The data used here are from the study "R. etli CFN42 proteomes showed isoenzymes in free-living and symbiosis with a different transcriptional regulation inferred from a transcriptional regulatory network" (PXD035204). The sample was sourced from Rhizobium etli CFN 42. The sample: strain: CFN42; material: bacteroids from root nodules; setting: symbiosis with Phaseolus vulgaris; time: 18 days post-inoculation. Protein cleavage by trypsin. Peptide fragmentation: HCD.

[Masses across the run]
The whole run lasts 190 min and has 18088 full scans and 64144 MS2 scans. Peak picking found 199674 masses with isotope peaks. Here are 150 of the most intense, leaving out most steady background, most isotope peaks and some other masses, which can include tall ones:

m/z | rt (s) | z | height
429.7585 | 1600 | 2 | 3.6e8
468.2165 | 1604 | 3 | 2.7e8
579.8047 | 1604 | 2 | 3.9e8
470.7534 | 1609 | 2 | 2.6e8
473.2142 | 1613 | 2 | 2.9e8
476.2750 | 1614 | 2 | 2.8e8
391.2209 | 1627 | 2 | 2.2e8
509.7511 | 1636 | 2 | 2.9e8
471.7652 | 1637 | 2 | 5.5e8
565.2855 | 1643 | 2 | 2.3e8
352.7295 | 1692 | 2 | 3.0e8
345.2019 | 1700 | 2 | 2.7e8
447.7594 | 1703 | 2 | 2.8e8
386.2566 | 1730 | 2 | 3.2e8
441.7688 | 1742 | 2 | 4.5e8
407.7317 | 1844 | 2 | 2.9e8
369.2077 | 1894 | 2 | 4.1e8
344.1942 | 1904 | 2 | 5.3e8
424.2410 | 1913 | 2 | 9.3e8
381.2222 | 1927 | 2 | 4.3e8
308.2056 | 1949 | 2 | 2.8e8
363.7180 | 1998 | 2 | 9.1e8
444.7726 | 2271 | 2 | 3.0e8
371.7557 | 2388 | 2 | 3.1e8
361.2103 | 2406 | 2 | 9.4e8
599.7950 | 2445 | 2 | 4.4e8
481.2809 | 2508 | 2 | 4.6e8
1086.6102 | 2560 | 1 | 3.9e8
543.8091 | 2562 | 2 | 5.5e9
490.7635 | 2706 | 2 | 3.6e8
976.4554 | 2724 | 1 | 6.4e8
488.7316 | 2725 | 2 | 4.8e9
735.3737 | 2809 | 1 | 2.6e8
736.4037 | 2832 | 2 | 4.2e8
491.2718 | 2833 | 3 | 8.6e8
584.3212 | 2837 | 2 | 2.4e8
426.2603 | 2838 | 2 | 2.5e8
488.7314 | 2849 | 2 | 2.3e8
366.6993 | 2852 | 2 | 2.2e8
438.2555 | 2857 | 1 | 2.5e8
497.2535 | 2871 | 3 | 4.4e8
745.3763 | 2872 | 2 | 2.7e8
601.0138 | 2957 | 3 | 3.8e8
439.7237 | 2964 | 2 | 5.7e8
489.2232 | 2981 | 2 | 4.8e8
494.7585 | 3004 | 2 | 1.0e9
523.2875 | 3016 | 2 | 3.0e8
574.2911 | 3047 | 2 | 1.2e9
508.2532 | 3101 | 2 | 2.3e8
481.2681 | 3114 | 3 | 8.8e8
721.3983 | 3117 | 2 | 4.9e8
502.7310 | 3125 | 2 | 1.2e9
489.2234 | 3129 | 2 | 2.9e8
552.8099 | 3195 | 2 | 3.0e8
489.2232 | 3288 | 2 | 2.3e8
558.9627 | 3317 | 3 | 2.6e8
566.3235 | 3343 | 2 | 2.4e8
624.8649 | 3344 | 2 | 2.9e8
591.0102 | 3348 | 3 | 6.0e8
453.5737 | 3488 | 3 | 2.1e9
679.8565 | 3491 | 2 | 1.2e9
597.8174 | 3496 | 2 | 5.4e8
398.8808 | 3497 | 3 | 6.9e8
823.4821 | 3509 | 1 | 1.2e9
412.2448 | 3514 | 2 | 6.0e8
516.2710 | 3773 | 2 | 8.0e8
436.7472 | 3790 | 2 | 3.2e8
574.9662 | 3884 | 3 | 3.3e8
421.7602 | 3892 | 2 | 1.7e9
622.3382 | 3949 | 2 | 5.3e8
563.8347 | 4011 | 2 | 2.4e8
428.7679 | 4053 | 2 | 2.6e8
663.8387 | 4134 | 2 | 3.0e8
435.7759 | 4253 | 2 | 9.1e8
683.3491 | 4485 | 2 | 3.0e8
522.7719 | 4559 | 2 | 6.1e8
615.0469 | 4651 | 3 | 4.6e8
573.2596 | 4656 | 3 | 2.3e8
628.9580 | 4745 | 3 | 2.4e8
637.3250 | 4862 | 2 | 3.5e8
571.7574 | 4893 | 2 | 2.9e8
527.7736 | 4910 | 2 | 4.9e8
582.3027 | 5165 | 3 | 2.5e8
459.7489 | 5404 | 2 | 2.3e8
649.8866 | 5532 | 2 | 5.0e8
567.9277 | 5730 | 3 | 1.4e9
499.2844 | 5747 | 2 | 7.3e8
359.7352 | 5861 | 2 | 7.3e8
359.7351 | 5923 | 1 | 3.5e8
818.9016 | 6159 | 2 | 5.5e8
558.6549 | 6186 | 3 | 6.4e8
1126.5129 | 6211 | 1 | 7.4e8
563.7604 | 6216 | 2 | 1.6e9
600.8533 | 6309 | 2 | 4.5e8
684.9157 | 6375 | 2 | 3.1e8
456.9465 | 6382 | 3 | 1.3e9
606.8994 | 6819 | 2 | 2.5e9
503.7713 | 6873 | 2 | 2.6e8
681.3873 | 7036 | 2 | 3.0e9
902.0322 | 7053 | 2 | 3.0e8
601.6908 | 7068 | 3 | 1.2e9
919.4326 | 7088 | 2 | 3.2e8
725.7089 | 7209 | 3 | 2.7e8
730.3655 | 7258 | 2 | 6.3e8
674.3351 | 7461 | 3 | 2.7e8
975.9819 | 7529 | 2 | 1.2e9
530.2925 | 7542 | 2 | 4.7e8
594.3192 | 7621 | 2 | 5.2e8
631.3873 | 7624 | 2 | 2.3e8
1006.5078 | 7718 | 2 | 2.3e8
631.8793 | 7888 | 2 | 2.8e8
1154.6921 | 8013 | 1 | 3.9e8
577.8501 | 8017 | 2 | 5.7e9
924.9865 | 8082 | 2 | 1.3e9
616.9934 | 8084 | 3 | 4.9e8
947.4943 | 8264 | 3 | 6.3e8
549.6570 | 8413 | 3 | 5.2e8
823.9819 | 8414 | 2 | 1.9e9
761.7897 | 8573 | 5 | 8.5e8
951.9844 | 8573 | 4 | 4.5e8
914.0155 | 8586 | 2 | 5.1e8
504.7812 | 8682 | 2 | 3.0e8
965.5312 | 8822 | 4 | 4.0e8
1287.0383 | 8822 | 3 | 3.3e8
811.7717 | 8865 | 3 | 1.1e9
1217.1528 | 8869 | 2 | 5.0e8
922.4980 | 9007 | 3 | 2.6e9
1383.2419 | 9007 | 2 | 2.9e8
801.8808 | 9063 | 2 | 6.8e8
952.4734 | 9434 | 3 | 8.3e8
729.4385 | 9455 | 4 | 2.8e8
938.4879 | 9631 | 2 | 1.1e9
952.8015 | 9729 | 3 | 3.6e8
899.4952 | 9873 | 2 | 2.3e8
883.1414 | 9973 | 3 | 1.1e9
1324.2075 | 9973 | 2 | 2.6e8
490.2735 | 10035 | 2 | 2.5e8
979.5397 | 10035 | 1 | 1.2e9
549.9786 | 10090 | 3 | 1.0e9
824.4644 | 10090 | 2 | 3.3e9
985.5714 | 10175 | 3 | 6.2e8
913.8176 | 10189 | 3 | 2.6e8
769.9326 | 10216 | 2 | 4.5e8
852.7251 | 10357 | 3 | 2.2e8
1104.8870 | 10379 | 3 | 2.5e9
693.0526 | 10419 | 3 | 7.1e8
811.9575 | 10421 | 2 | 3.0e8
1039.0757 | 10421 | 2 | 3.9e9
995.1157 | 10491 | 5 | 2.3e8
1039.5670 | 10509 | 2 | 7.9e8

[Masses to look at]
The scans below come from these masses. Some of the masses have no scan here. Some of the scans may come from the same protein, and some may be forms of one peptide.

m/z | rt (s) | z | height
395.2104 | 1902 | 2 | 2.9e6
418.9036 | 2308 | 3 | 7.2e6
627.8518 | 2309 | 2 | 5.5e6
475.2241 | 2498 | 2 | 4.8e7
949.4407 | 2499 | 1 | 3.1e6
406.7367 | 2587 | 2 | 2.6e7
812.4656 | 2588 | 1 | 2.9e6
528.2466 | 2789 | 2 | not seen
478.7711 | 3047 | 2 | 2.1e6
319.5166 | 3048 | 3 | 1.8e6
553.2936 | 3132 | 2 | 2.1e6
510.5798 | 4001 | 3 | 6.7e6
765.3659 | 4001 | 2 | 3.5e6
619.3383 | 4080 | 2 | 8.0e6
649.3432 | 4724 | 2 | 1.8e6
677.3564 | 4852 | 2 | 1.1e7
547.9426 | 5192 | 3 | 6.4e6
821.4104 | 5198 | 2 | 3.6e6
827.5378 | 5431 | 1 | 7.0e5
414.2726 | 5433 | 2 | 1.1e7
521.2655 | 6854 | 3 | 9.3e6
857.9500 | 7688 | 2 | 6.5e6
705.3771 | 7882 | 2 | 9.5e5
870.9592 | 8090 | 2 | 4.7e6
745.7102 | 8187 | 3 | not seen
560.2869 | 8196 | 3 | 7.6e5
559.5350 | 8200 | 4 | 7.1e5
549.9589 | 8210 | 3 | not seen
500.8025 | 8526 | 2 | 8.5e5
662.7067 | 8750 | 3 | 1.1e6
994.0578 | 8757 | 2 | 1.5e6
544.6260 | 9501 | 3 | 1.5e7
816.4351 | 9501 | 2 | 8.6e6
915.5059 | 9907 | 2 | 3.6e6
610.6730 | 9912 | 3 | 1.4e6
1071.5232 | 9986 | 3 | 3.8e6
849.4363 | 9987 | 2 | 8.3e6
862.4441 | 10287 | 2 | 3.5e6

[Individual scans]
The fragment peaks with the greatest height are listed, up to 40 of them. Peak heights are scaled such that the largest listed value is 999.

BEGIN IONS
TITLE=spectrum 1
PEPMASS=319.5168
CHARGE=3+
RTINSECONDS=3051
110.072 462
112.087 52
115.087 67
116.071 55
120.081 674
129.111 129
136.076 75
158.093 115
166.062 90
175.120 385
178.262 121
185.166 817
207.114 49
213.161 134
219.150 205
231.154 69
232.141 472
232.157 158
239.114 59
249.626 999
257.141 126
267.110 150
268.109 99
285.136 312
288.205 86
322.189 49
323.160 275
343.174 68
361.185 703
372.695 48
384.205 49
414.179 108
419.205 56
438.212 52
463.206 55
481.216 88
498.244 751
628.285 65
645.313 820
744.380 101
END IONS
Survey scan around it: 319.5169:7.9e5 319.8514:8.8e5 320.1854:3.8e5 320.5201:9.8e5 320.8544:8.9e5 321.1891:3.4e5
Putative peptide: VLVFHEGR - 99%
From: Biotin transport ATP-binding protein BioM (bioM, Q2KBP5)
Marked peaks: immonium H (110.072), immonium R-NH3 (112.087), immonium F (120.081), y_1-NH3 (158.093), y_1 (175.120), a_2 (185.166), b_2 (213.161), y_2 (232.141), internal-HE-CO (239.114), y_4²⁺ (249.626), internal-FH-CO (257.141), internal-HE (267.110), internal-FH (285.136), y_5²⁺ (323.160), y_3-H2O (343.174), y_3 (361.185), y_6²⁺ (372.695), internal-VFH (384.205), internal-FHE (414.179), y_4-NH3 (481.216), y_4 (498.244), y_5-NH3 (628.285), y_5 (645.313), y_6 (744.380)

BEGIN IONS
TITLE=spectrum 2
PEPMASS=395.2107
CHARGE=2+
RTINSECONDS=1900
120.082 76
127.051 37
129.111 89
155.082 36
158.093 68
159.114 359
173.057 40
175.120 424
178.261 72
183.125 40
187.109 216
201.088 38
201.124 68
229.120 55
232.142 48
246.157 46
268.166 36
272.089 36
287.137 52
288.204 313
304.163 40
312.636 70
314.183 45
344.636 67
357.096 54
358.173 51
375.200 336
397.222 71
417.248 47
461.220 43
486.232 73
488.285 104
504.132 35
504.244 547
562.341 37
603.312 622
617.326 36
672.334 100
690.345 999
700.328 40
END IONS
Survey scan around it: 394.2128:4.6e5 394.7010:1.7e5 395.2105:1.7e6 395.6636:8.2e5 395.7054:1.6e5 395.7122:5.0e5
Putative peptide: VSVEAER - 99%
From: Ammonium transporter (amtB, Q2K368)
Marked peaks: y_1-NH3 (158.093), a_2 (159.114), y_1 (175.120), b_2 (187.109), internal-EA (201.088), internal-VE-CO (201.124), internal-VE (229.120), b_3-H2O (268.166), y_2-NH3 (287.137), y_2 (304.163), y_3-NH3 (358.173), y_3 (375.200), y_4-H2O (486.232), y_4 (504.244), y_5 (603.312), y_6-H2O (672.334), y_6 (690.345)

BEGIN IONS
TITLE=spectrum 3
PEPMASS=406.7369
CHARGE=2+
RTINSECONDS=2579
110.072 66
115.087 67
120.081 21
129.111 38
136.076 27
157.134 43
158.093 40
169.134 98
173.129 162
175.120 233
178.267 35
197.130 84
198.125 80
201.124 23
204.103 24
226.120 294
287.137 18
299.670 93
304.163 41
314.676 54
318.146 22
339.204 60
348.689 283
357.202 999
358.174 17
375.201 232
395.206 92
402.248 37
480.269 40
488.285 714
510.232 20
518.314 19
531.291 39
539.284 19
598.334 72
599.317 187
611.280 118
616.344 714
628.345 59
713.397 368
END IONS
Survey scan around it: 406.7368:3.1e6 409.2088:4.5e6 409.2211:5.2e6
Putative peptide: VPQLAER - 99%
From: C4-dicarboxylate transport transcriptional regulatory protein DctD (ntrX, Q2K8U8)
Marked peaks: y_1-NH3 (158.093), a_2 (169.134), y_1 (175.120), b_2 (197.130), internal-PQ-CO (198.125), internal-PQ (226.120), y_2-NH3 (287.137), y_5-H2O²⁺ (299.670), y_2 (304.163), internal-PQL (339.204), y_6-NH3²⁺ (348.689), y_6²⁺ (357.202), y_3-NH3 (358.174), y_3 (375.201), y_4 (488.285), internal-PQLAE (539.284), y_5-H2O (598.334), y_5-NH3 (599.317), y_5 (616.344), y_6 (713.397)

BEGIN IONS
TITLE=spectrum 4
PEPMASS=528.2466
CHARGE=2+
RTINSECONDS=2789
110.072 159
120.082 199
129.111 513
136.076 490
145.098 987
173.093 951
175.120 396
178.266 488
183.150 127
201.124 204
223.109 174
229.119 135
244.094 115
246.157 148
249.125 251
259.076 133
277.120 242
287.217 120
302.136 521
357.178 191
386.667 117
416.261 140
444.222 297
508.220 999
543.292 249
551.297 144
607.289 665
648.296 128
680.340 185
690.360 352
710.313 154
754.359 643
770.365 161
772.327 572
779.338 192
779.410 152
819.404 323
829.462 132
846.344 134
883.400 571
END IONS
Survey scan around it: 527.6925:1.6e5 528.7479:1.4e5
Putative peptide: TAEFVGM[Oxidation]ER - 99%
From: C4-dicarboxylate transport transcriptional regulatory protein DctD (ntrX, Q2K8U8)
Marked peaks: immonium F (120.082), a_2 (145.098), b_2 (173.093), y_1 (175.120), internal-EF-CO (249.125), internal-EF (277.120), b_3 (302.136), y_4-CH4SO (444.222), y_4 (508.220), y_5-CH4SO (543.292), y_5 (607.289), y_6-CH4SO (690.360), y_6 (754.359), y_7-CH4SO (819.404), y_7 (883.400)

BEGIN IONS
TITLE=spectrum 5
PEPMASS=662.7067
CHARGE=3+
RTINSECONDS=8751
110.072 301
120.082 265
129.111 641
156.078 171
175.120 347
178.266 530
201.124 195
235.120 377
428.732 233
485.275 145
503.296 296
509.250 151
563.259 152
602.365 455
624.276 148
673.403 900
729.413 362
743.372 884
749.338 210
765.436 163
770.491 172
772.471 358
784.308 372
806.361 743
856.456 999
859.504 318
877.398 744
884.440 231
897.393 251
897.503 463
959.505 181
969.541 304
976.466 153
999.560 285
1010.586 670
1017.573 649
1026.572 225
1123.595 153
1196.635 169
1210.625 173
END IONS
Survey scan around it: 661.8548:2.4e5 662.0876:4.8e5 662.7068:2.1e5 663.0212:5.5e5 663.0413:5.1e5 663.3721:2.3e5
Putative peptide: RTGDALELIGTSVAVSQLR - 99%
From: C4-dicarboxylate transport transcriptional regulatory protein DctD (ntrX, Q2K8U8)
Marked peaks: y_1 (175.120), b_8²⁺ (428.732), b_9²⁺ (485.275), y_4 (503.296), y_5 (602.365), y_6 (673.403), b_7 (743.372), y_7 (772.471), b_8 (856.456), y_8 (859.504), b_18-H2O²⁺ (897.503), b_9 (969.541), y_10-H2O (999.560), y_10 (1017.573), b_10 (1026.572), b_12-H2O (1196.635)

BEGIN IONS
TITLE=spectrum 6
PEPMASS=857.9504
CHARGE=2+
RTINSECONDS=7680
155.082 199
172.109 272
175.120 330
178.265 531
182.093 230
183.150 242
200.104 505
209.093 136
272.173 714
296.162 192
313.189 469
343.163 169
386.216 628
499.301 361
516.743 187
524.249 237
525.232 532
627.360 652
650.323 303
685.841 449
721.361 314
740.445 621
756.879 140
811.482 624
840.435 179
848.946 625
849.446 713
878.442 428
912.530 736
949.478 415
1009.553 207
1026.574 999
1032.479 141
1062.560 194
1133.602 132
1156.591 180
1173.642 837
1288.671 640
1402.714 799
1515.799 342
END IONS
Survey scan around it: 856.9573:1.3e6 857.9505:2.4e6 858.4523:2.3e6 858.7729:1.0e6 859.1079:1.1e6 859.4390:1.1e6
Putative peptide: QALNDFNTALQINPR - 99%
From: Probable O-linked GlcNAc transferase protein (RHE_CH03608, Q2K473)
Marked peaks: a_2 (172.109), y_1 (175.120), b_2-H2O (182.093), b_2 (200.104), y_2 (272.173), b_3-NH3 (296.162), b_3 (313.189), internal-LND (343.163), y_3 (386.216), y_4 (499.301), b_5-H2O (524.249), b_5-NH3 (525.232), y_5 (627.360), y_6 (740.445), y_7 (811.482), parent-H2O²⁺ (848.946), parent-NH3²⁺ (849.446), y_8 (912.530), y_9-NH3 (1009.553), y_9 (1026.574), y_10 (1173.642), y_11 (1288.671), y_12 (1402.714), y_13 (1515.799)

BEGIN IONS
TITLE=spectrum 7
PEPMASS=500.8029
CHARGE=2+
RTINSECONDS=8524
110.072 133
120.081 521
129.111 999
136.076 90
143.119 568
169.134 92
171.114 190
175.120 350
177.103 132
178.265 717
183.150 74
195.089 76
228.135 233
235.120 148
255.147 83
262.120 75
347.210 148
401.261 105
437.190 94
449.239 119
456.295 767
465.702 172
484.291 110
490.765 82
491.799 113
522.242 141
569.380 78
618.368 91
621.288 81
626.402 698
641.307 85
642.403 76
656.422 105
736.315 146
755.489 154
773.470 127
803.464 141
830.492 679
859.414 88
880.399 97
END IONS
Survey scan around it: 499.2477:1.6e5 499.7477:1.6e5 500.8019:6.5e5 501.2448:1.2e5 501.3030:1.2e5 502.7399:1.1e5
Putative peptide: GLGFGIPALR - 99%
From: 2-oxoisovalerate dehydrogenase subunit alpha (bkDa1, Q2K1B5)
Marked peaks: immonium F (120.081), a_2 (143.119), b_2 (171.114), y_1 (175.120), b_3 (228.135), internal-GFG (262.120), y_4 (456.295), parent-H2O²⁺ (491.799), y_5 (569.380), y_6 (626.402), y_7 (773.470), y_8 (830.492)

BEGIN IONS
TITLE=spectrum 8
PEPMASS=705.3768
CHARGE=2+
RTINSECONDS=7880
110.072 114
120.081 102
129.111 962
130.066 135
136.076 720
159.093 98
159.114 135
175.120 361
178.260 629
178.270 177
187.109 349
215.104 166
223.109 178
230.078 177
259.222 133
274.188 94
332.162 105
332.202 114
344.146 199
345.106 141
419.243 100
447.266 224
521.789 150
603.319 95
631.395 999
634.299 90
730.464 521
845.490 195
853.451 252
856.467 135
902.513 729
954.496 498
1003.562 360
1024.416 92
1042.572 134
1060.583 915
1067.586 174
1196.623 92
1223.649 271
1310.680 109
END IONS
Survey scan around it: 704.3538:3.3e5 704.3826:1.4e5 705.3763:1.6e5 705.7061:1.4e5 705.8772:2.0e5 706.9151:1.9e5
Putative peptide: VSYGTGDVPFIVR - 99%
From: Hypothetical conserved protein (RHE_CH01857, Q2K938)
Marked peaks: immonium F (120.081), immonium Y (136.076), a_2 (159.114), y_1 (175.120), b_2 (187.109), internal-DV (215.104), y_2 (274.188), b_3-H2O (332.162), y_10-H2O²⁺ (521.789), y_11-H2O²⁺ (603.319), y_5 (631.395), y_6 (730.464), y_7 (845.490), y_8 (902.513), y_9 (1003.562), y_10-H2O (1042.572), y_10 (1060.583), y_11 (1223.649), y_12 (1310.680)

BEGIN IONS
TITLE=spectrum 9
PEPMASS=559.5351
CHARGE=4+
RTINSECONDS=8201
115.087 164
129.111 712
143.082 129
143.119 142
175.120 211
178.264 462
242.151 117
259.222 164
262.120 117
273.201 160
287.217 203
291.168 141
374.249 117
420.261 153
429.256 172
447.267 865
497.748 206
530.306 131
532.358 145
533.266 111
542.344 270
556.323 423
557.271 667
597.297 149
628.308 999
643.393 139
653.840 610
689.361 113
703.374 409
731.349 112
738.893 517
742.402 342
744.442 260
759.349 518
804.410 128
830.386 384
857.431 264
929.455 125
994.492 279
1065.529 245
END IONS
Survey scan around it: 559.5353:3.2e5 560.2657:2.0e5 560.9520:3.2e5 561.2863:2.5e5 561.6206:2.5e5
Putative peptide: RIGDDAMAVLQAHDWPGNIR - 99%
From: C4-dicarboxylate transport transcriptional regulatory protein DctD (ntrX, Q2K8U8)
Marked peaks: y_1 (175.120), internal-LQ (242.151), y_8²⁺ (497.748), y_9²⁺ (533.266), y_5 (556.323), b_5 (557.271), y_10²⁺ (597.297), b_6 (628.308), y_11²⁺ (653.840), y_12²⁺ (703.374), a_7 (731.349), y_13²⁺ (738.893), y_6 (742.402), b_7 (759.349), y_14²⁺ (804.410), b_8 (830.386), y_7 (857.431), b_9 (929.455), y_8 (994.492), y_9 (1065.529)

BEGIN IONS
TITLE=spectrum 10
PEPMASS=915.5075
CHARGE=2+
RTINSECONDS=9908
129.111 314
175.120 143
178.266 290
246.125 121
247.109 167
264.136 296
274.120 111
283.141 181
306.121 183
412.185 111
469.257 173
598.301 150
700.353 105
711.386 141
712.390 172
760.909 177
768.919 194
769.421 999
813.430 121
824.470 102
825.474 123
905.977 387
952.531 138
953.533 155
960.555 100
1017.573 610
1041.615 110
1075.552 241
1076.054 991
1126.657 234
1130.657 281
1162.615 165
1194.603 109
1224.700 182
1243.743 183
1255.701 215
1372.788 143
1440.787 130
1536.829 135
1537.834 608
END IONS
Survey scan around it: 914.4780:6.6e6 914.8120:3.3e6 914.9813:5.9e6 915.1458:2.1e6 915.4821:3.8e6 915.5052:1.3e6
Against scan 5, this peptide measures about 156.10 Da lighter. Recurring here: that scan's y_1 and y_10. Shifted by that mass: scan 5's b_8 to 700.353 (b_7 here).
Putative peptide: TGDALELIGTSVAVSQLR - 90%
From: C4-dicarboxylate transport transcriptional regulatory protein DctD (ntrX, Q2K8U8)
Marked peaks: y_1 (175.120), b_7 (700.353), y_9 (960.555), y_10 (1017.573), y_11 (1130.657), y_12 (1243.743), y_13 (1372.788)

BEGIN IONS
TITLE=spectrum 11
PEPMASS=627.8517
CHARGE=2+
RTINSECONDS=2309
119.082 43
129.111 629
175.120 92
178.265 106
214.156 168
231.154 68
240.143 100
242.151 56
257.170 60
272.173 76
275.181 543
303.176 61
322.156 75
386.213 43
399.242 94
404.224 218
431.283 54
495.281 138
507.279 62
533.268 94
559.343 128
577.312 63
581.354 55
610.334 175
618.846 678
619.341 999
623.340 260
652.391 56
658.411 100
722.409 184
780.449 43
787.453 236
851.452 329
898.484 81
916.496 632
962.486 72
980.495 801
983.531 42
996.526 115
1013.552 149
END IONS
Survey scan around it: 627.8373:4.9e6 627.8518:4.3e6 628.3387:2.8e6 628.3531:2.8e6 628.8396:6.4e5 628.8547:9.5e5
Putative peptide: QISEQAGIRPR - 90%
From: C4-dicarboxylate transport transcriptional regulatory protein DctD (ntrX, Q2K8U8)
Marked peaks: y_1 (175.120), a_2 (214.156), b_2 (242.151), y_2 (272.173), y_7²⁺ (399.242), y_9²⁺ (507.279), y_5-NH3 (581.354), parent-H2O²⁺ (618.846), parent-NH3²⁺ (619.341), y_6-NH3 (652.391), y_7-NH3 (780.449), b_9 (983.531), y_9-NH3 (996.526), y_9 (1013.552)

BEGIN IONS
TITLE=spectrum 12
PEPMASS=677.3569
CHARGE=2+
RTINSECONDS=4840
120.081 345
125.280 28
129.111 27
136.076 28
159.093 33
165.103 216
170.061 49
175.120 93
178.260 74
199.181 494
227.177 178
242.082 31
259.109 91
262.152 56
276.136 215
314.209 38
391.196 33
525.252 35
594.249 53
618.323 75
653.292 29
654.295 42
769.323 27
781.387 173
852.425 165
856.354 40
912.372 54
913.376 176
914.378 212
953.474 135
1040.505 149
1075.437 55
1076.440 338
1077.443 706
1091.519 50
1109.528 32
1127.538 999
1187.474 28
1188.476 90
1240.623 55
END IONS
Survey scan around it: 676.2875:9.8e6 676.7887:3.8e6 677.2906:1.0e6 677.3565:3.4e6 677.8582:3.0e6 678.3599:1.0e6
Putative peptide: IISSTAYNLESR - 99%
From: C4-dicarboxylate transport transcriptional regulatory protein DctD (ntrX, Q2K8U8)
Marked peaks: immonium Y (136.076), y_1 (175.120), a_2 (199.181), b_2 (227.177), y_2 (262.152), b_3 (314.209), y_3 (391.196), y_5 (618.323), y_6 (781.387), y_7 (852.425), y_8 (953.474), y_9 (1040.505), y_10-H2O (1109.528), y_10 (1127.538), y_11 (1240.623)

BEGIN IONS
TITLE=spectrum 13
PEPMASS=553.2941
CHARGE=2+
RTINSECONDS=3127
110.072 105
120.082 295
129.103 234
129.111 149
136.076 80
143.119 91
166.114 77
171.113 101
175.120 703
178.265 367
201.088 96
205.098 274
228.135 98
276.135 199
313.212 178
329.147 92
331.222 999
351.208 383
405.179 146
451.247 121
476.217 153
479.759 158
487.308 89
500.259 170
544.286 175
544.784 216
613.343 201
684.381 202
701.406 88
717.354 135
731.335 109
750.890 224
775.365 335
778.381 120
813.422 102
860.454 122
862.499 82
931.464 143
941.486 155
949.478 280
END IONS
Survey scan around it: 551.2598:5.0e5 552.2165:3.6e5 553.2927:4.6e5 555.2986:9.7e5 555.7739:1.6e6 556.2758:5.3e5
Putative peptide: FGAEALADRR - 99%
From: Biotin transport ATP-binding protein BioM (bioM, Q2KBP5)
Marked peaks: immonium F (120.082), y_1 (175.120), internal-AE (201.088), b_2 (205.098), b_3 (276.135), y_2-H2O (313.212), internal-GAEA (329.147), y_2 (331.222), y_6²⁺ (351.208), b_4 (405.179), y_8²⁺ (451.247), b_5 (476.217), y_9²⁺ (479.759), y_4-NH3 (500.259), parent-H2O²⁺ (544.286), parent-NH3²⁺ (544.784), y_5-NH3 (613.343), y_6-NH3 (684.381), y_6 (701.406), b_8 (775.365), y_7-NH3 (813.422), b_9 (931.464), y_9-NH3 (941.486)

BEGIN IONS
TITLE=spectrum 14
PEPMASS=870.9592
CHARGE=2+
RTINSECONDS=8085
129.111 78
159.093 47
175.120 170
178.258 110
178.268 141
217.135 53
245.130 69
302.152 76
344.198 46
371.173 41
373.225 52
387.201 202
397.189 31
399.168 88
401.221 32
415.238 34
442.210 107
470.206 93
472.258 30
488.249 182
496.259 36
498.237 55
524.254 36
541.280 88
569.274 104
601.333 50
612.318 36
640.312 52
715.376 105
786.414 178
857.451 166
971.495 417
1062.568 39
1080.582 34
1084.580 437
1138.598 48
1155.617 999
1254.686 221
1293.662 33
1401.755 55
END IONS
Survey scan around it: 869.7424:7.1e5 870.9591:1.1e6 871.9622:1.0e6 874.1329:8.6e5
Putative peptide: ANGPFVALNAANITPDR - 50%; or ANGPFVAINAANITPDR - 50%
The sequence fits with Ile and with Leu.
From: C4-dicarboxylate transport transcriptional regulatory protein DctD (ntrX, Q2K8U8)
Marked peaks, assuming the first: y_1 (175.120), internal-PF-CO (217.135), internal-PF (245.130), internal-GPF (302.152), internal-PFV (344.198), y_3 (387.201), internal-GPFV (401.221), internal-PFVA (415.238), b_5-NH3 (470.206), y_4 (488.249), b_6-NH3 (569.274), y_5 (601.333), b_7-NH3 (640.312), y_6 (715.376), y_7 (786.414), y_8 (857.451), y_9 (971.495), y_10 (1084.580), y_11-NH3 (1138.598), y_11 (1155.617), y_12 (1254.686), y_13 (1401.755)

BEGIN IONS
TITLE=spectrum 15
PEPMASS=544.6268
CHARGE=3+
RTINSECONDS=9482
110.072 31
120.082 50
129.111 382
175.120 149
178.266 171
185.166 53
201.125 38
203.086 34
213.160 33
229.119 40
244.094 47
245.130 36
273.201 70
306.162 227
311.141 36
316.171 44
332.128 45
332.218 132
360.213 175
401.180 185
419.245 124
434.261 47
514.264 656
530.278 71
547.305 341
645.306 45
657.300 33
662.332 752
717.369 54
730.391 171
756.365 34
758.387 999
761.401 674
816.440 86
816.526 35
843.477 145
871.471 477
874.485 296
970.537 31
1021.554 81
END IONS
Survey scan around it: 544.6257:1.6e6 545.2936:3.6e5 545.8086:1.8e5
Putative peptide: REDIPFLVDQLMR - 99%
From: C4-dicarboxylate transport transcriptional regulatory protein DctD (ntrX, Q2K8U8)
Marked peaks: immonium F (120.082), y_1 (175.120), internal-LV-CO (185.166), internal-DI-CO (201.125), internal-LV (213.160), internal-DI (229.119), internal-DQ (244.094), internal-PF (245.130), y_2 (306.162), b_3 (401.180), y_3 (419.245), b_4 (514.264), y_4-NH3 (530.278), y_4 (547.305), y_5-NH3 (645.306), y_5 (662.332), a_6 (730.391), b_6 (758.387), y_6 (761.401), parent²⁺ (816.440), a_7 (843.477), b_7 (871.471), y_7 (874.485), b_8 (970.537), y_8 (1021.554)

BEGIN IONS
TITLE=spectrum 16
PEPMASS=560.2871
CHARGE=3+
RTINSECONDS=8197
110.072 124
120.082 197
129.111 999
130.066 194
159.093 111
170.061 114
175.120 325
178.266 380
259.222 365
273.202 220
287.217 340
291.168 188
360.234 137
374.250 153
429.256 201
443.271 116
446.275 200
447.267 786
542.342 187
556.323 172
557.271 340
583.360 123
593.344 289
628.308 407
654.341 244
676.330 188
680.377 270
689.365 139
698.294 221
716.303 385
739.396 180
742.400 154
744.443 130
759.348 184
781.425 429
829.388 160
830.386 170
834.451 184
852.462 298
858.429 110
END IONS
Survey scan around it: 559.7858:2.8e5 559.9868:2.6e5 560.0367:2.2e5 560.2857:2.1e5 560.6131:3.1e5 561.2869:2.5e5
Putative peptide: AMAVLQAHDWPGNIR - 50%; or something unlisted - 50%
From: C4-dicarboxylate transport transcriptional regulatory protein DctD (ntrX, Q2K8U8), if the peptide is right
Marked peaks: immonium H (110.072), immonium W (159.093), y_1 (175.120), y_5 (556.323), y_6 (742.400)

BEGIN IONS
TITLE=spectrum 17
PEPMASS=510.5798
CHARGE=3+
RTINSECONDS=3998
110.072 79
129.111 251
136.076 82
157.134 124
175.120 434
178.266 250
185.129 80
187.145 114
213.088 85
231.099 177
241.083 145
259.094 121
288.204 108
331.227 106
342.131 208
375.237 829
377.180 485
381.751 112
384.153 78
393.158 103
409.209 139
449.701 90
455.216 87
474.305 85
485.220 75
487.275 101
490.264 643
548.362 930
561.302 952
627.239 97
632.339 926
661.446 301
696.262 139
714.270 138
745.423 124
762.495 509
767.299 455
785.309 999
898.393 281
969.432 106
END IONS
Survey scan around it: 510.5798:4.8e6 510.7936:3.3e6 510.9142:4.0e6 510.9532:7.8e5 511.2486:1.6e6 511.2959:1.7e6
Putative peptide: TAHDSDSALAAISDR - 99%
From: C4-dicarboxylate transport transcriptional regulatory protein DctD (ntrX, Q2K8U8)
Marked peaks: immonium H (110.072), internal-AL-CO (157.134), y_1 (175.120), internal-AL (185.129), y_3 (377.180), b_8-H2O²⁺ (384.153), b_8²⁺ (393.158), b_9²⁺ (449.701), b_10²⁺ (485.220), y_4 (490.264), y_5 (561.302), b_6 (627.239), y_6 (632.339), b_7-H2O (696.262), b_7 (714.270), y_7 (745.423), b_8-H2O (767.299), b_8 (785.309), b_9 (898.393), b_10 (969.432)

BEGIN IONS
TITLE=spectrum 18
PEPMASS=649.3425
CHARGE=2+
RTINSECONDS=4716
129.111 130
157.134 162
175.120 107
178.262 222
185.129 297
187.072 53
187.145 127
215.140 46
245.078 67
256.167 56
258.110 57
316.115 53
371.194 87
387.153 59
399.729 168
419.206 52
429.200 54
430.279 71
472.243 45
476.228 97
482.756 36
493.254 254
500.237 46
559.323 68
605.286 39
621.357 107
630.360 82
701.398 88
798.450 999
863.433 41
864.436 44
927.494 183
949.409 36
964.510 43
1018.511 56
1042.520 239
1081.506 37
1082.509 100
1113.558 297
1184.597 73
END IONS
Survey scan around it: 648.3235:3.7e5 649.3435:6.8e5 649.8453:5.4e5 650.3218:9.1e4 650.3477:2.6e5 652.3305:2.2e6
Putative peptide: LAADEPAAEAIAR - 99%
From: Biotin transport ATP-binding protein BioM (bioM, Q2KBP5)
Marked peaks: a_2 (157.134), y_1 (175.120), b_2 (185.129), internal-AD (187.072), internal-DE (245.078), b_3 (256.167), internal-AAD (258.110), internal-ADE (316.115), b_4 (371.194), internal-AADE (387.153), y_8²⁺ (399.729), y_4 (430.279), a_5 (472.243), b_5 (500.237), y_5 (559.323), y_6 (630.360), y_7 (701.398), y_8 (798.450), y_9 (927.494), y_10 (1042.520), y_11 (1113.558), y_12 (1184.597)

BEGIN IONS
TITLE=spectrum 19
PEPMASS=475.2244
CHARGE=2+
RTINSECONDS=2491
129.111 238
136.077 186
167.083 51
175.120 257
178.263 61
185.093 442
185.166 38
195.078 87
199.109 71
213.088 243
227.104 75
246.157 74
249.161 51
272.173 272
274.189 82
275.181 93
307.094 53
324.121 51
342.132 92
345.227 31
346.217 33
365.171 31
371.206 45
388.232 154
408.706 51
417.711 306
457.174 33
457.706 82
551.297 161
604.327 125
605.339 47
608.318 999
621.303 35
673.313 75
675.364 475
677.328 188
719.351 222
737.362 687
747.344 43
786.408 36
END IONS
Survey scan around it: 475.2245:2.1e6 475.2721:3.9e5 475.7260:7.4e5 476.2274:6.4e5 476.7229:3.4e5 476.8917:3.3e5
Putative peptide: DPEGYNVR - 99%
From: Probable O-linked GlcNAc transferase protein (RHE_CH03608, Q2K473)
Marked peaks: immonium Y (136.077), y_1 (175.120), a_2 (185.093), b_2-H2O (195.078), internal-PE-CO (199.109), b_2 (213.088), internal-PE (227.104), y_2 (274.189), b_3-H2O (324.121), b_3 (342.132), y_3-NH3 (371.206), y_3 (388.232), y_7-H2O²⁺ (408.706), y_7²⁺ (417.711), y_4 (551.297), y_5 (608.318), y_6-H2O (719.351), y_6 (737.362)

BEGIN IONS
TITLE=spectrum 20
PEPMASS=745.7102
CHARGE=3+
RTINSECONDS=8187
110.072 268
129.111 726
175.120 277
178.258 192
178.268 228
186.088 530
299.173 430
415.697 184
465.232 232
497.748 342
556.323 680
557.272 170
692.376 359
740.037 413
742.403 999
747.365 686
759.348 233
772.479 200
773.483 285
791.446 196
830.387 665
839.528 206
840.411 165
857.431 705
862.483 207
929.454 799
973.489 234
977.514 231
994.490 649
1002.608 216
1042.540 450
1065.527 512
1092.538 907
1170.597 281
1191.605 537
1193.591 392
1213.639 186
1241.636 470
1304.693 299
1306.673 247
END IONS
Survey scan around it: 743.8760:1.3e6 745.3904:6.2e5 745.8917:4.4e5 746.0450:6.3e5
The same neutral mass as scan 9, in a different charge state and at about the same time. The peaks in common include scan 9's b_9, y_1, y_5, y_6, y_7, y_8, y_8²⁺ and y_9.
Putative peptide: RIGDDAMAVLQAHDWPGNIR - 99%
From: C4-dicarboxylate transport transcriptional regulatory protein DctD (ntrX, Q2K8U8)
Marked peaks: immonium H (110.072), y_1 (175.120), b_8²⁺ (415.697), b_9²⁺ (465.232), y_8²⁺ (497.748), y_5 (556.323), b_5 (557.272), parent-NH3³⁺ (740.037), y_6 (742.403), b_14²⁺ (747.365), b_7 (759.348), b_8 (830.387), b_15²⁺ (840.411), y_7 (857.431), b_9 (929.454), y_8 (994.490), b_10 (1042.540), y_9 (1065.527), b_11 (1170.597), y_10 (1193.591), a_12 (1213.639), b_12 (1241.636), y_11 (1306.673)
Likely also present: GQLVDDAVFAEAVR [z=2] - b_2 (186.088), b_3 (299.173), y_6 (692.376), y_7 (791.446), y_8 (862.483), y_9 (977.514), y_10 (1092.538), y_11 (1191.605), y_12 (1304.693)

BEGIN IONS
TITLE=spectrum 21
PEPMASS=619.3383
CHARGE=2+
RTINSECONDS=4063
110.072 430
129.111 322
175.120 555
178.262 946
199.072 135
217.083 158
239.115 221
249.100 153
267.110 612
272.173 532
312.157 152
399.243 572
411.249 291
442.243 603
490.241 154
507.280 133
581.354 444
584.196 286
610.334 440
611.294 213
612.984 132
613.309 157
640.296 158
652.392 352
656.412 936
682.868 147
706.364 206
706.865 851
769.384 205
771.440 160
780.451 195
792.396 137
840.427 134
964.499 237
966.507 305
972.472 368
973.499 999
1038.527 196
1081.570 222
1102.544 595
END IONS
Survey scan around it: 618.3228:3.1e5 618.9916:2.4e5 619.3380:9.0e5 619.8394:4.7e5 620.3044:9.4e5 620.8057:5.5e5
Against scan 11, this peptide measures about 17.03 Da lighter. Recurring here: that scan's y_1, y_2, y_7²⁺ and y_9²⁺. Shifted by that mass: that scan's b_9 to 966.507.
Putative peptide: [Gln->pyro-Glu]-QISEQAGIRPR - 99%
From: C4-dicarboxylate transport transcriptional regulatory protein DctD (ntrX, Q2K8U8)
Marked peaks: y_1 (175.120), y_2 (272.173), b_3 (312.157), y_7²⁺ (399.243), y_3-NH3 (411.249), y_9²⁺ (507.280), y_5-NH3 (581.354), parent-H2O²⁺ (610.334), b_6 (640.296), y_6-NH3 (652.392), y_7-NH3 (780.451), b_8-H2O (792.396), b_9 (966.507)

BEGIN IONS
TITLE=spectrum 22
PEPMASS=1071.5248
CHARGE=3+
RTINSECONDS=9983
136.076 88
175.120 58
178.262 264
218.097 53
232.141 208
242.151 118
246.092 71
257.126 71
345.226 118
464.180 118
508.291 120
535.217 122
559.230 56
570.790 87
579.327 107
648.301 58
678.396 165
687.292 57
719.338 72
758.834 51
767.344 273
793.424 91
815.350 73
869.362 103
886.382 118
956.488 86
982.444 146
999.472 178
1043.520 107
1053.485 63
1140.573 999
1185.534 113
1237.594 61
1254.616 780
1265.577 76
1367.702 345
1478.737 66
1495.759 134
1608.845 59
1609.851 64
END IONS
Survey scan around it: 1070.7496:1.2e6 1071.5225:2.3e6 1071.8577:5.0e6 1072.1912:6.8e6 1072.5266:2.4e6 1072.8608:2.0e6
Putative peptide: NMGQQQQAIADYNAALQINPSYDVAYIGR - 99%
From: Probable O-linked GlcNAc transferase protein (RHE_CH03608, Q2K473)
Marked peaks: immonium Y (136.076), y_1 (175.120), a_2 (218.097), y_2 (232.141), internal-LQ (242.151), b_2 (246.092), internal-QQ (257.126), y_3 (345.226), internal-ADYN (464.180), y_4 (508.291), b_5 (559.230), y_10²⁺ (570.790), y_5 (579.327), y_6 (678.396), b_6 (687.292), y_7 (793.424), b_7 (815.350), b_8-NH3 (869.362), b_8 (886.382), y_8 (956.488), b_9-NH3 (982.444), b_9 (999.472), y_9 (1043.520), b_10-NH3 (1053.485), y_10 (1140.573), b_11 (1185.534), y_11-NH3 (1237.594), y_11 (1254.616), y_12 (1367.702), y_13-NH3 (1478.737), y_13 (1495.759), y_14 (1608.845), y_14 M+1 (1609.851)

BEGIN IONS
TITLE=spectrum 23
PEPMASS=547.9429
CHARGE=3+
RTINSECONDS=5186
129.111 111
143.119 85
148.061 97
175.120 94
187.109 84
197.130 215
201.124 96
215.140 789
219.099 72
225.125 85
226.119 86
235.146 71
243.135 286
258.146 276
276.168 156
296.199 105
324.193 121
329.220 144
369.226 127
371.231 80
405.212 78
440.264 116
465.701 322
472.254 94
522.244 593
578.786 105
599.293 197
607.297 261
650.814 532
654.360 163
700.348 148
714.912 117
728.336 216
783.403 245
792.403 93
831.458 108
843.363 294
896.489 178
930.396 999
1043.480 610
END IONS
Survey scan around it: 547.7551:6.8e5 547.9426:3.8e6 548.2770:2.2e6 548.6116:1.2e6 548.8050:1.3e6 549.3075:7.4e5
Putative peptide: EIVSGILSDEGHETR - 99%
From: C4-dicarboxylate transport transcriptional regulatory protein DctD (ntrX, Q2K8U8)
Marked peaks: y_1 (175.120), internal-VS (187.109), internal-LS (201.124), a_2 (215.140), b_2-H2O (225.125), b_2 (243.135), internal-SGI (258.146), y_2 (276.168), b_3-H2O (324.193), internal-SGIL (371.231), y_3 (405.212), y_8²⁺ (465.701), y_9²⁺ (522.244), y_10²⁺ (578.786), y_5 (599.293), y_11²⁺ (607.297), y_12²⁺ (650.814), y_13²⁺ (700.348), y_6 (728.336), y_7 (843.363), y_8 (930.396), y_9 (1043.480)

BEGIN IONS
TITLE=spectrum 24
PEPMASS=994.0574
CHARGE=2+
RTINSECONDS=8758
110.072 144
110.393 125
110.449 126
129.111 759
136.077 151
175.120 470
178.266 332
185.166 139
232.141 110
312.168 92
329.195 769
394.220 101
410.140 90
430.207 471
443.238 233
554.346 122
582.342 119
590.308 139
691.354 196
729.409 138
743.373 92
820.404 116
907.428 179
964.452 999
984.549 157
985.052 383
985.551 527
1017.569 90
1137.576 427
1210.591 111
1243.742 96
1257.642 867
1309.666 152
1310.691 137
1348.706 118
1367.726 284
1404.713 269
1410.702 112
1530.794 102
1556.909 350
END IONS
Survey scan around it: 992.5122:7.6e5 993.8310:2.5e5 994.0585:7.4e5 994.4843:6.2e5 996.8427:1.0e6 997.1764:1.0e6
Putative peptide: RTGDALELIGTSVAVSQLR selected as M+1 - 60%; or something unlisted - 40%
From: C4-dicarboxylate transport transcriptional regulatory protein DctD (ntrX, Q2K8U8), if the peptide is right
Marked peaks: y_1 (175.120), b_4 (430.207), b_7 (743.373), parent-H2O²⁺ (984.549), parent-NH3²⁺ (985.052), parent-NH3²⁺ M+1 (985.551), y_10 (1017.569), y_12 (1243.742), b_14-NH3 (1367.726), y_15 (1556.909)

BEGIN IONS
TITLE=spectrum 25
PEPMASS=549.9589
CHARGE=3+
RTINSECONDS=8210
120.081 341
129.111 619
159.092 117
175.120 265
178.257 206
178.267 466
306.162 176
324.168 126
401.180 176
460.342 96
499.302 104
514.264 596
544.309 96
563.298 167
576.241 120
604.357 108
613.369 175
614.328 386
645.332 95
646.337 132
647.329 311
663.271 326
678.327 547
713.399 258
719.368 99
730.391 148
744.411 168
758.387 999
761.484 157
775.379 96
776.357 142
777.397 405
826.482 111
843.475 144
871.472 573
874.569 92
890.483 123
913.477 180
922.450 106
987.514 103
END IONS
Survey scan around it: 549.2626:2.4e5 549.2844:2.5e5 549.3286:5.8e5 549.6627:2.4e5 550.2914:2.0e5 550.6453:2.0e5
Compared with scan 15, this peptide measures about 16.00 Da heavier. The peaks in common include that scan's b_3, b_4, b_6, b_7 and y_1. Shifted by that mass: scan 15's y_4 to 563.298, y_5 to 678.327, y_6 to 777.397, y_7 to 890.483.
Putative peptide: REDIPFLVDQLM[Oxidation]R - 99%
From: C4-dicarboxylate transport transcriptional regulatory protein DctD (ntrX, Q2K8U8)
Marked peaks: immonium F (120.081), y_1 (175.120), b_5²⁺ (306.162), b_3 (401.180), y_4-CH4SO (499.302), b_4 (514.264), y_4 (563.298), y_5-CH4SO (614.328), y_5 (678.327), y_6-CH4SO (713.399), a_6 (730.391), b_6 (758.387), y_6 (777.397), y_7-CH4SO (826.482), a_7 (843.475), b_7 (871.472), y_7 (890.483)

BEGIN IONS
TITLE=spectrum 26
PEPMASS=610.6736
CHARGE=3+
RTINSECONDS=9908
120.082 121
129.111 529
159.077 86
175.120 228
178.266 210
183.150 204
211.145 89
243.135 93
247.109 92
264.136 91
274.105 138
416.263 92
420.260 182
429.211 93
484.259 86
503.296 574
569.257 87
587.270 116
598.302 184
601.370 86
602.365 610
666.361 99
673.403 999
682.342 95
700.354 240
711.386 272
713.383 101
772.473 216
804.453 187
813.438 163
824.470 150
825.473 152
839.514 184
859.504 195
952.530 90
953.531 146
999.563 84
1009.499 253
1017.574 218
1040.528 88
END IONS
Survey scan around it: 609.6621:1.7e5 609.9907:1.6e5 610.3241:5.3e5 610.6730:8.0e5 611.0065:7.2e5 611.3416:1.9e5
The same neutral mass as scan 10, at another charge and at about the same time. The peaks in common include scan 10's b_7, y_1 and y_10.
Putative peptide: TGDALELIGTSVAVSQLR - 99%
From: C4-dicarboxylate transport transcriptional regulatory protein DctD (ntrX, Q2K8U8)
Marked peaks: b_2 (159.077), y_1 (175.120), internal-LE (243.135), b_3 (274.105), y_3 (416.263), y_4 (503.296), b_6-H2O (569.257), b_6 (587.270), y_5 (602.365), y_6 (673.403), b_7-H2O (682.342), b_7 (700.354), y_7 (772.473), b_8 (813.438), y_8 (859.504), y_10-H2O (999.563), y_10 (1017.574), b_11-H2O (1040.528)

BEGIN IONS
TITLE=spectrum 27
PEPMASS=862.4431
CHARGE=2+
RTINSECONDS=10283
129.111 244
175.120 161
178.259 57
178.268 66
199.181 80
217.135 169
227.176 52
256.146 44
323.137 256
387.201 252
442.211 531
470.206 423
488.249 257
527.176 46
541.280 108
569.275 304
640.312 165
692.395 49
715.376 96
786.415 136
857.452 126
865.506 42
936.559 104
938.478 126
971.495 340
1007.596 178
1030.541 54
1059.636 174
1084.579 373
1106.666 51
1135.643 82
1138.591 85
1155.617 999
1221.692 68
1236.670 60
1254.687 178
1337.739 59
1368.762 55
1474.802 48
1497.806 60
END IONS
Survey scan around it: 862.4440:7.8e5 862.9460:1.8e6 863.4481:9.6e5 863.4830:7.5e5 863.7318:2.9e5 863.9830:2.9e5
Putative peptide: AN[Ammonia-loss]GPFVALNAANITPDR - 35%; or AN[Ammonia-loss]GPFVAINAANITPDR - 35%; or something unlisted - 30%
The sequence fits with Ile and with Leu.
From: C4-dicarboxylate transport transcriptional regulatory protein DctD (ntrX, Q2K8U8), if the peptide is right
Marked peaks, assuming the first: y_1 (175.120), b_4 (323.137), y_3 (387.201), a_5 (442.211), b_5 (470.206), y_4 (488.249), a_6 (541.280), b_6 (569.275), b_7 (640.312), y_6 (715.376), y_7 (786.415), y_8 (857.452), b_10 (938.478), y_9 (971.495), y_10 (1084.579), y_11-NH3 (1138.591), y_11 (1155.617), y_12-H2O (1236.670), y_12 (1254.687)

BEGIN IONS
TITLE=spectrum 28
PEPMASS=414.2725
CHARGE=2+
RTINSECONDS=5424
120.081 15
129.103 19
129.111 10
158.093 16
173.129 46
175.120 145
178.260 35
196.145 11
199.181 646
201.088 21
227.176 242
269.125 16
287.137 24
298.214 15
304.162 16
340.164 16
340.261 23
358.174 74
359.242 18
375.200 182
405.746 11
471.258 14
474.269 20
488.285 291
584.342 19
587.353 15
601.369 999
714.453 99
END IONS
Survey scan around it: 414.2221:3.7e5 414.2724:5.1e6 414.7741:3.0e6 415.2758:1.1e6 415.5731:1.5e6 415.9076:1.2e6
Putative peptide: LILIAER - 90%
From: C4-dicarboxylate transport transcriptional regulatory protein DctD (ntrX, Q2K8U8)
Marked peaks: y_1-NH3 (158.093), y_1 (175.120), a_2 (199.181), internal-AE (201.088), b_2 (227.176), y_2-NH3 (287.137), internal-LIA (298.214), y_2 (304.162), b_3 (340.261), y_3-NH3 (358.174), y_3 (375.200), y_4-NH3 (471.258), y_4 (488.285), y_5-NH3 (584.342), y_5 (601.369), y_6 (714.453)

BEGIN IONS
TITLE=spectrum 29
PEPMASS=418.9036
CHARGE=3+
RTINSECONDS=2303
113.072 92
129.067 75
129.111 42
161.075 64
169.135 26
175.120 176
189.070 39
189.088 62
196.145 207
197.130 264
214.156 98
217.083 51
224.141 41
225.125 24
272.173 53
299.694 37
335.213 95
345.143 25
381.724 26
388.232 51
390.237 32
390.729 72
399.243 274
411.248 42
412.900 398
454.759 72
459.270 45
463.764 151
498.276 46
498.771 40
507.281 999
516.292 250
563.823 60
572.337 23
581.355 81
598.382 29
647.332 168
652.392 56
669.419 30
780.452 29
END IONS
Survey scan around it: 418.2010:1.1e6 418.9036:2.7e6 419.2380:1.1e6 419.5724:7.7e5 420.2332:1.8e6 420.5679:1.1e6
Same neutral mass as scan 11, at another charge and at about the same time. Shared peaks include scan 11's y_1, y_2, y_7²⁺ and y_9²⁺.
Putative peptide: QISEQAGIRPR - 99%
From: C4-dicarboxylate transport transcriptional regulatory protein DctD (ntrX, Q2K8U8)
Marked peaks: internal-AG (129.067), y_1 (175.120), internal-SE-CO (189.088), a_2 (214.156), internal-SE (217.083), b_2-H2O (224.141), b_2-NH3 (225.125), y_2 (272.173), y_5²⁺ (299.694), y_6²⁺ (335.213), internal-SEQ (345.143), y_7-NH3²⁺ (390.729), y_7²⁺ (399.243), y_3-NH3 (411.248), parent-H2O³⁺ (412.900), y_8-H2O²⁺ (454.759), y_8²⁺ (463.764), y_9-H2O²⁺ (498.276), y_9-NH3²⁺ (498.771), y_9²⁺ (507.281), y_10²⁺ (563.823), y_5-NH3 (581.355), y_5 (598.382), y_6-NH3 (652.392), y_6 (669.419), y_7-NH3 (780.452)

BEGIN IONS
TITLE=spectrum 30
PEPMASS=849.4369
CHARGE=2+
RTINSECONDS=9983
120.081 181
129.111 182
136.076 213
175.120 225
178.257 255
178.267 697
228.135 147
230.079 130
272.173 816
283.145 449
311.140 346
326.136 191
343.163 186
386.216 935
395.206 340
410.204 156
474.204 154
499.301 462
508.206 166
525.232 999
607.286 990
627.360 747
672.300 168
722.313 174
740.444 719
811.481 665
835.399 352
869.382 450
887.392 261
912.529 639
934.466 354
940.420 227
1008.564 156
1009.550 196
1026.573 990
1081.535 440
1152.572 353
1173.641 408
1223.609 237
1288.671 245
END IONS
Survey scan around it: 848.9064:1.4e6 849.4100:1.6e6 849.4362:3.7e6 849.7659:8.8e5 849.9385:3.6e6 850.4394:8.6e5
Compared with scan 6, the neutral mass is about 17.03 Da lighter. The peaks in common include that scan's y_4, y_5, y_6, y_7, y_8, y_9, y_10 and y_11.
Putative peptide: [Gln->pyro-Glu]-QALNDFNTALQINPR - 99%
From: Probable O-linked GlcNAc transferase protein (RHE_CH03608, Q2K473)
Marked peaks: immonium F (120.081), y_1 (175.120), internal-LN (228.135), internal-ND (230.079), y_2 (272.173), internal-LND (343.163), y_3 (386.216), b_4 (410.204), y_4 (499.301), b_5-NH3 (508.206), b_5 (525.232), y_5 (627.360), b_6 (672.300), y_6 (740.444), y_7 (811.481), b_8-H2O (869.382), b_8 (887.392), y_8 (912.529), b_9-H2O (940.420), y_9-H2O (1008.564), y_9-NH3 (1009.550), y_9 (1026.573), y_10 (1173.641), y_11 (1288.671)

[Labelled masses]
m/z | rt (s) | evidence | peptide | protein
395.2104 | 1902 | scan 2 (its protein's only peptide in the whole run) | VSVEAER | amtB (rests on one peptide)
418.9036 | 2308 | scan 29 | QISEQAGIRPR | ntrX
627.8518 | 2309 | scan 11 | QISEQAGIRPR | ntrX
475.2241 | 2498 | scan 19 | DPEGYNVR | Probable O-linked GlcNAc transferase protein (Q2K473)
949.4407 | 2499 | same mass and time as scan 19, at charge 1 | DPEGYNVR | Probable O-linked GlcNAc transferase protein (Q2K473)
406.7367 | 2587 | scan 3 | VPQLAER | ntrX
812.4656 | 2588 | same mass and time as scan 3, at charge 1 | VPQLAER | ntrX
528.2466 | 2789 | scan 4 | TAEFVGM[Oxidation]ER | ntrX
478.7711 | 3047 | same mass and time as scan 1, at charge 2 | VLVFHEGR | bioM
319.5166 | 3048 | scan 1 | VLVFHEGR | bioM
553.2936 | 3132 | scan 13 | FGAEALADRR | bioM
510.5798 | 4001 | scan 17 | TAHDSDSALAAISDR | ntrX
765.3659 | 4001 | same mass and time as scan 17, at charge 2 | TAHDSDSALAAISDR | ntrX
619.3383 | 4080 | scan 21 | [Gln->pyro-Glu]-QISEQAGIRPR | ntrX
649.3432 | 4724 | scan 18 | LAADEPAAEAIAR | bioM
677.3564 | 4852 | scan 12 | IISSTAYNLESR | ntrX
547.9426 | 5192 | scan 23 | EIVSGILSDEGHETR | ntrX
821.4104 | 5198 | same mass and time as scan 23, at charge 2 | EIVSGILSDEGHETR | ntrX
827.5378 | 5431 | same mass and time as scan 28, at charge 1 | LILIAER | ntrX
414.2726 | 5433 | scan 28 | LILIAER | ntrX
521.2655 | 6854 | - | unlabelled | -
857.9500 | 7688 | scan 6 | QALNDFNTALQINPR | Probable O-linked GlcNAc transferase protein (Q2K473)
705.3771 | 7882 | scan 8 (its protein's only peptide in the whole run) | VSYGTGDVPFIVR | Hypothetical conserved protein (Q2K938) (rests on one peptide)
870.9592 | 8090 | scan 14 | ANGPFVALNAANITPDR (I or L uncertain) | ntrX
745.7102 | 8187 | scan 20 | RIGDDAMAVLQAHDWPGNIR | ntrX
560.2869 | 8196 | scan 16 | AMAVLQAHDWPGNIR (only a guess) | ntrX, if the peptide is right
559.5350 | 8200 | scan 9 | RIGDDAMAVLQAHDWPGNIR | ntrX
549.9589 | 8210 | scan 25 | REDIPFLVDQLM[Oxidation]R | ntrX
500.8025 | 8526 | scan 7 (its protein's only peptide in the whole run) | GLGFGIPALR | bkDa1 (rests on one peptide)
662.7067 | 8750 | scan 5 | RTGDALELIGTSVAVSQLR | ntrX
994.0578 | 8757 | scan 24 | RTGDALELIGTSVAVSQLR selected as M+1 (uncertain) | ntrX, if the peptide is right
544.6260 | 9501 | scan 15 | REDIPFLVDQLMR | ntrX
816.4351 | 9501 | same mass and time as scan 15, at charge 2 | REDIPFLVDQLMR | ntrX
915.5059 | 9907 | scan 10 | TGDALELIGTSVAVSQLR | ntrX
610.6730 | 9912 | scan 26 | TGDALELIGTSVAVSQLR | ntrX
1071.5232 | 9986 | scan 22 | NMGQQQQAIADYNAALQINPSYDVAYIGR | Probable O-linked GlcNAc transferase protein (Q2K473)
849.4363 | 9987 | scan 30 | [Gln->pyro-Glu]-QALNDFNTALQINPR | Probable O-linked GlcNAc transferase protein (Q2K473)
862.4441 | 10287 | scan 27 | AN[Ammonia-loss]GPFVALNAANITPDR (only a guess) | ntrX, if the peptide is right

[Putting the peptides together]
- Scans 1, 13 and 18: 3 peptides of Biotin transport ATP-binding protein BioM (bioM, Q2KBP5). These scans cover residues 120-129 and 198-218 of its 224 residues.
- Scans 3, 4, 5, 9, 10, 11, 12, 14, 15, 17, 20, 21, 23, 25, 26, 28 and 29: 12 peptides of C4-dicarboxylate transport transcriptional regulatory protein DctD (ntrX, Q2K8U8). These scans cover residues 16-45, 112-118, 135-153, 190-206, 275-286, 307-357 and 434-442 of its 454 residues. Scans 16, 24 and 27 may belong here too.
- Scans 6, 19, 22 and 30: 3 peptides of Probable O-linked GlcNAc transferase protein (RHE_CH03608, Q2K473). These scans cover residues 69-76, 88-102 and 116-144 of its 288 residues.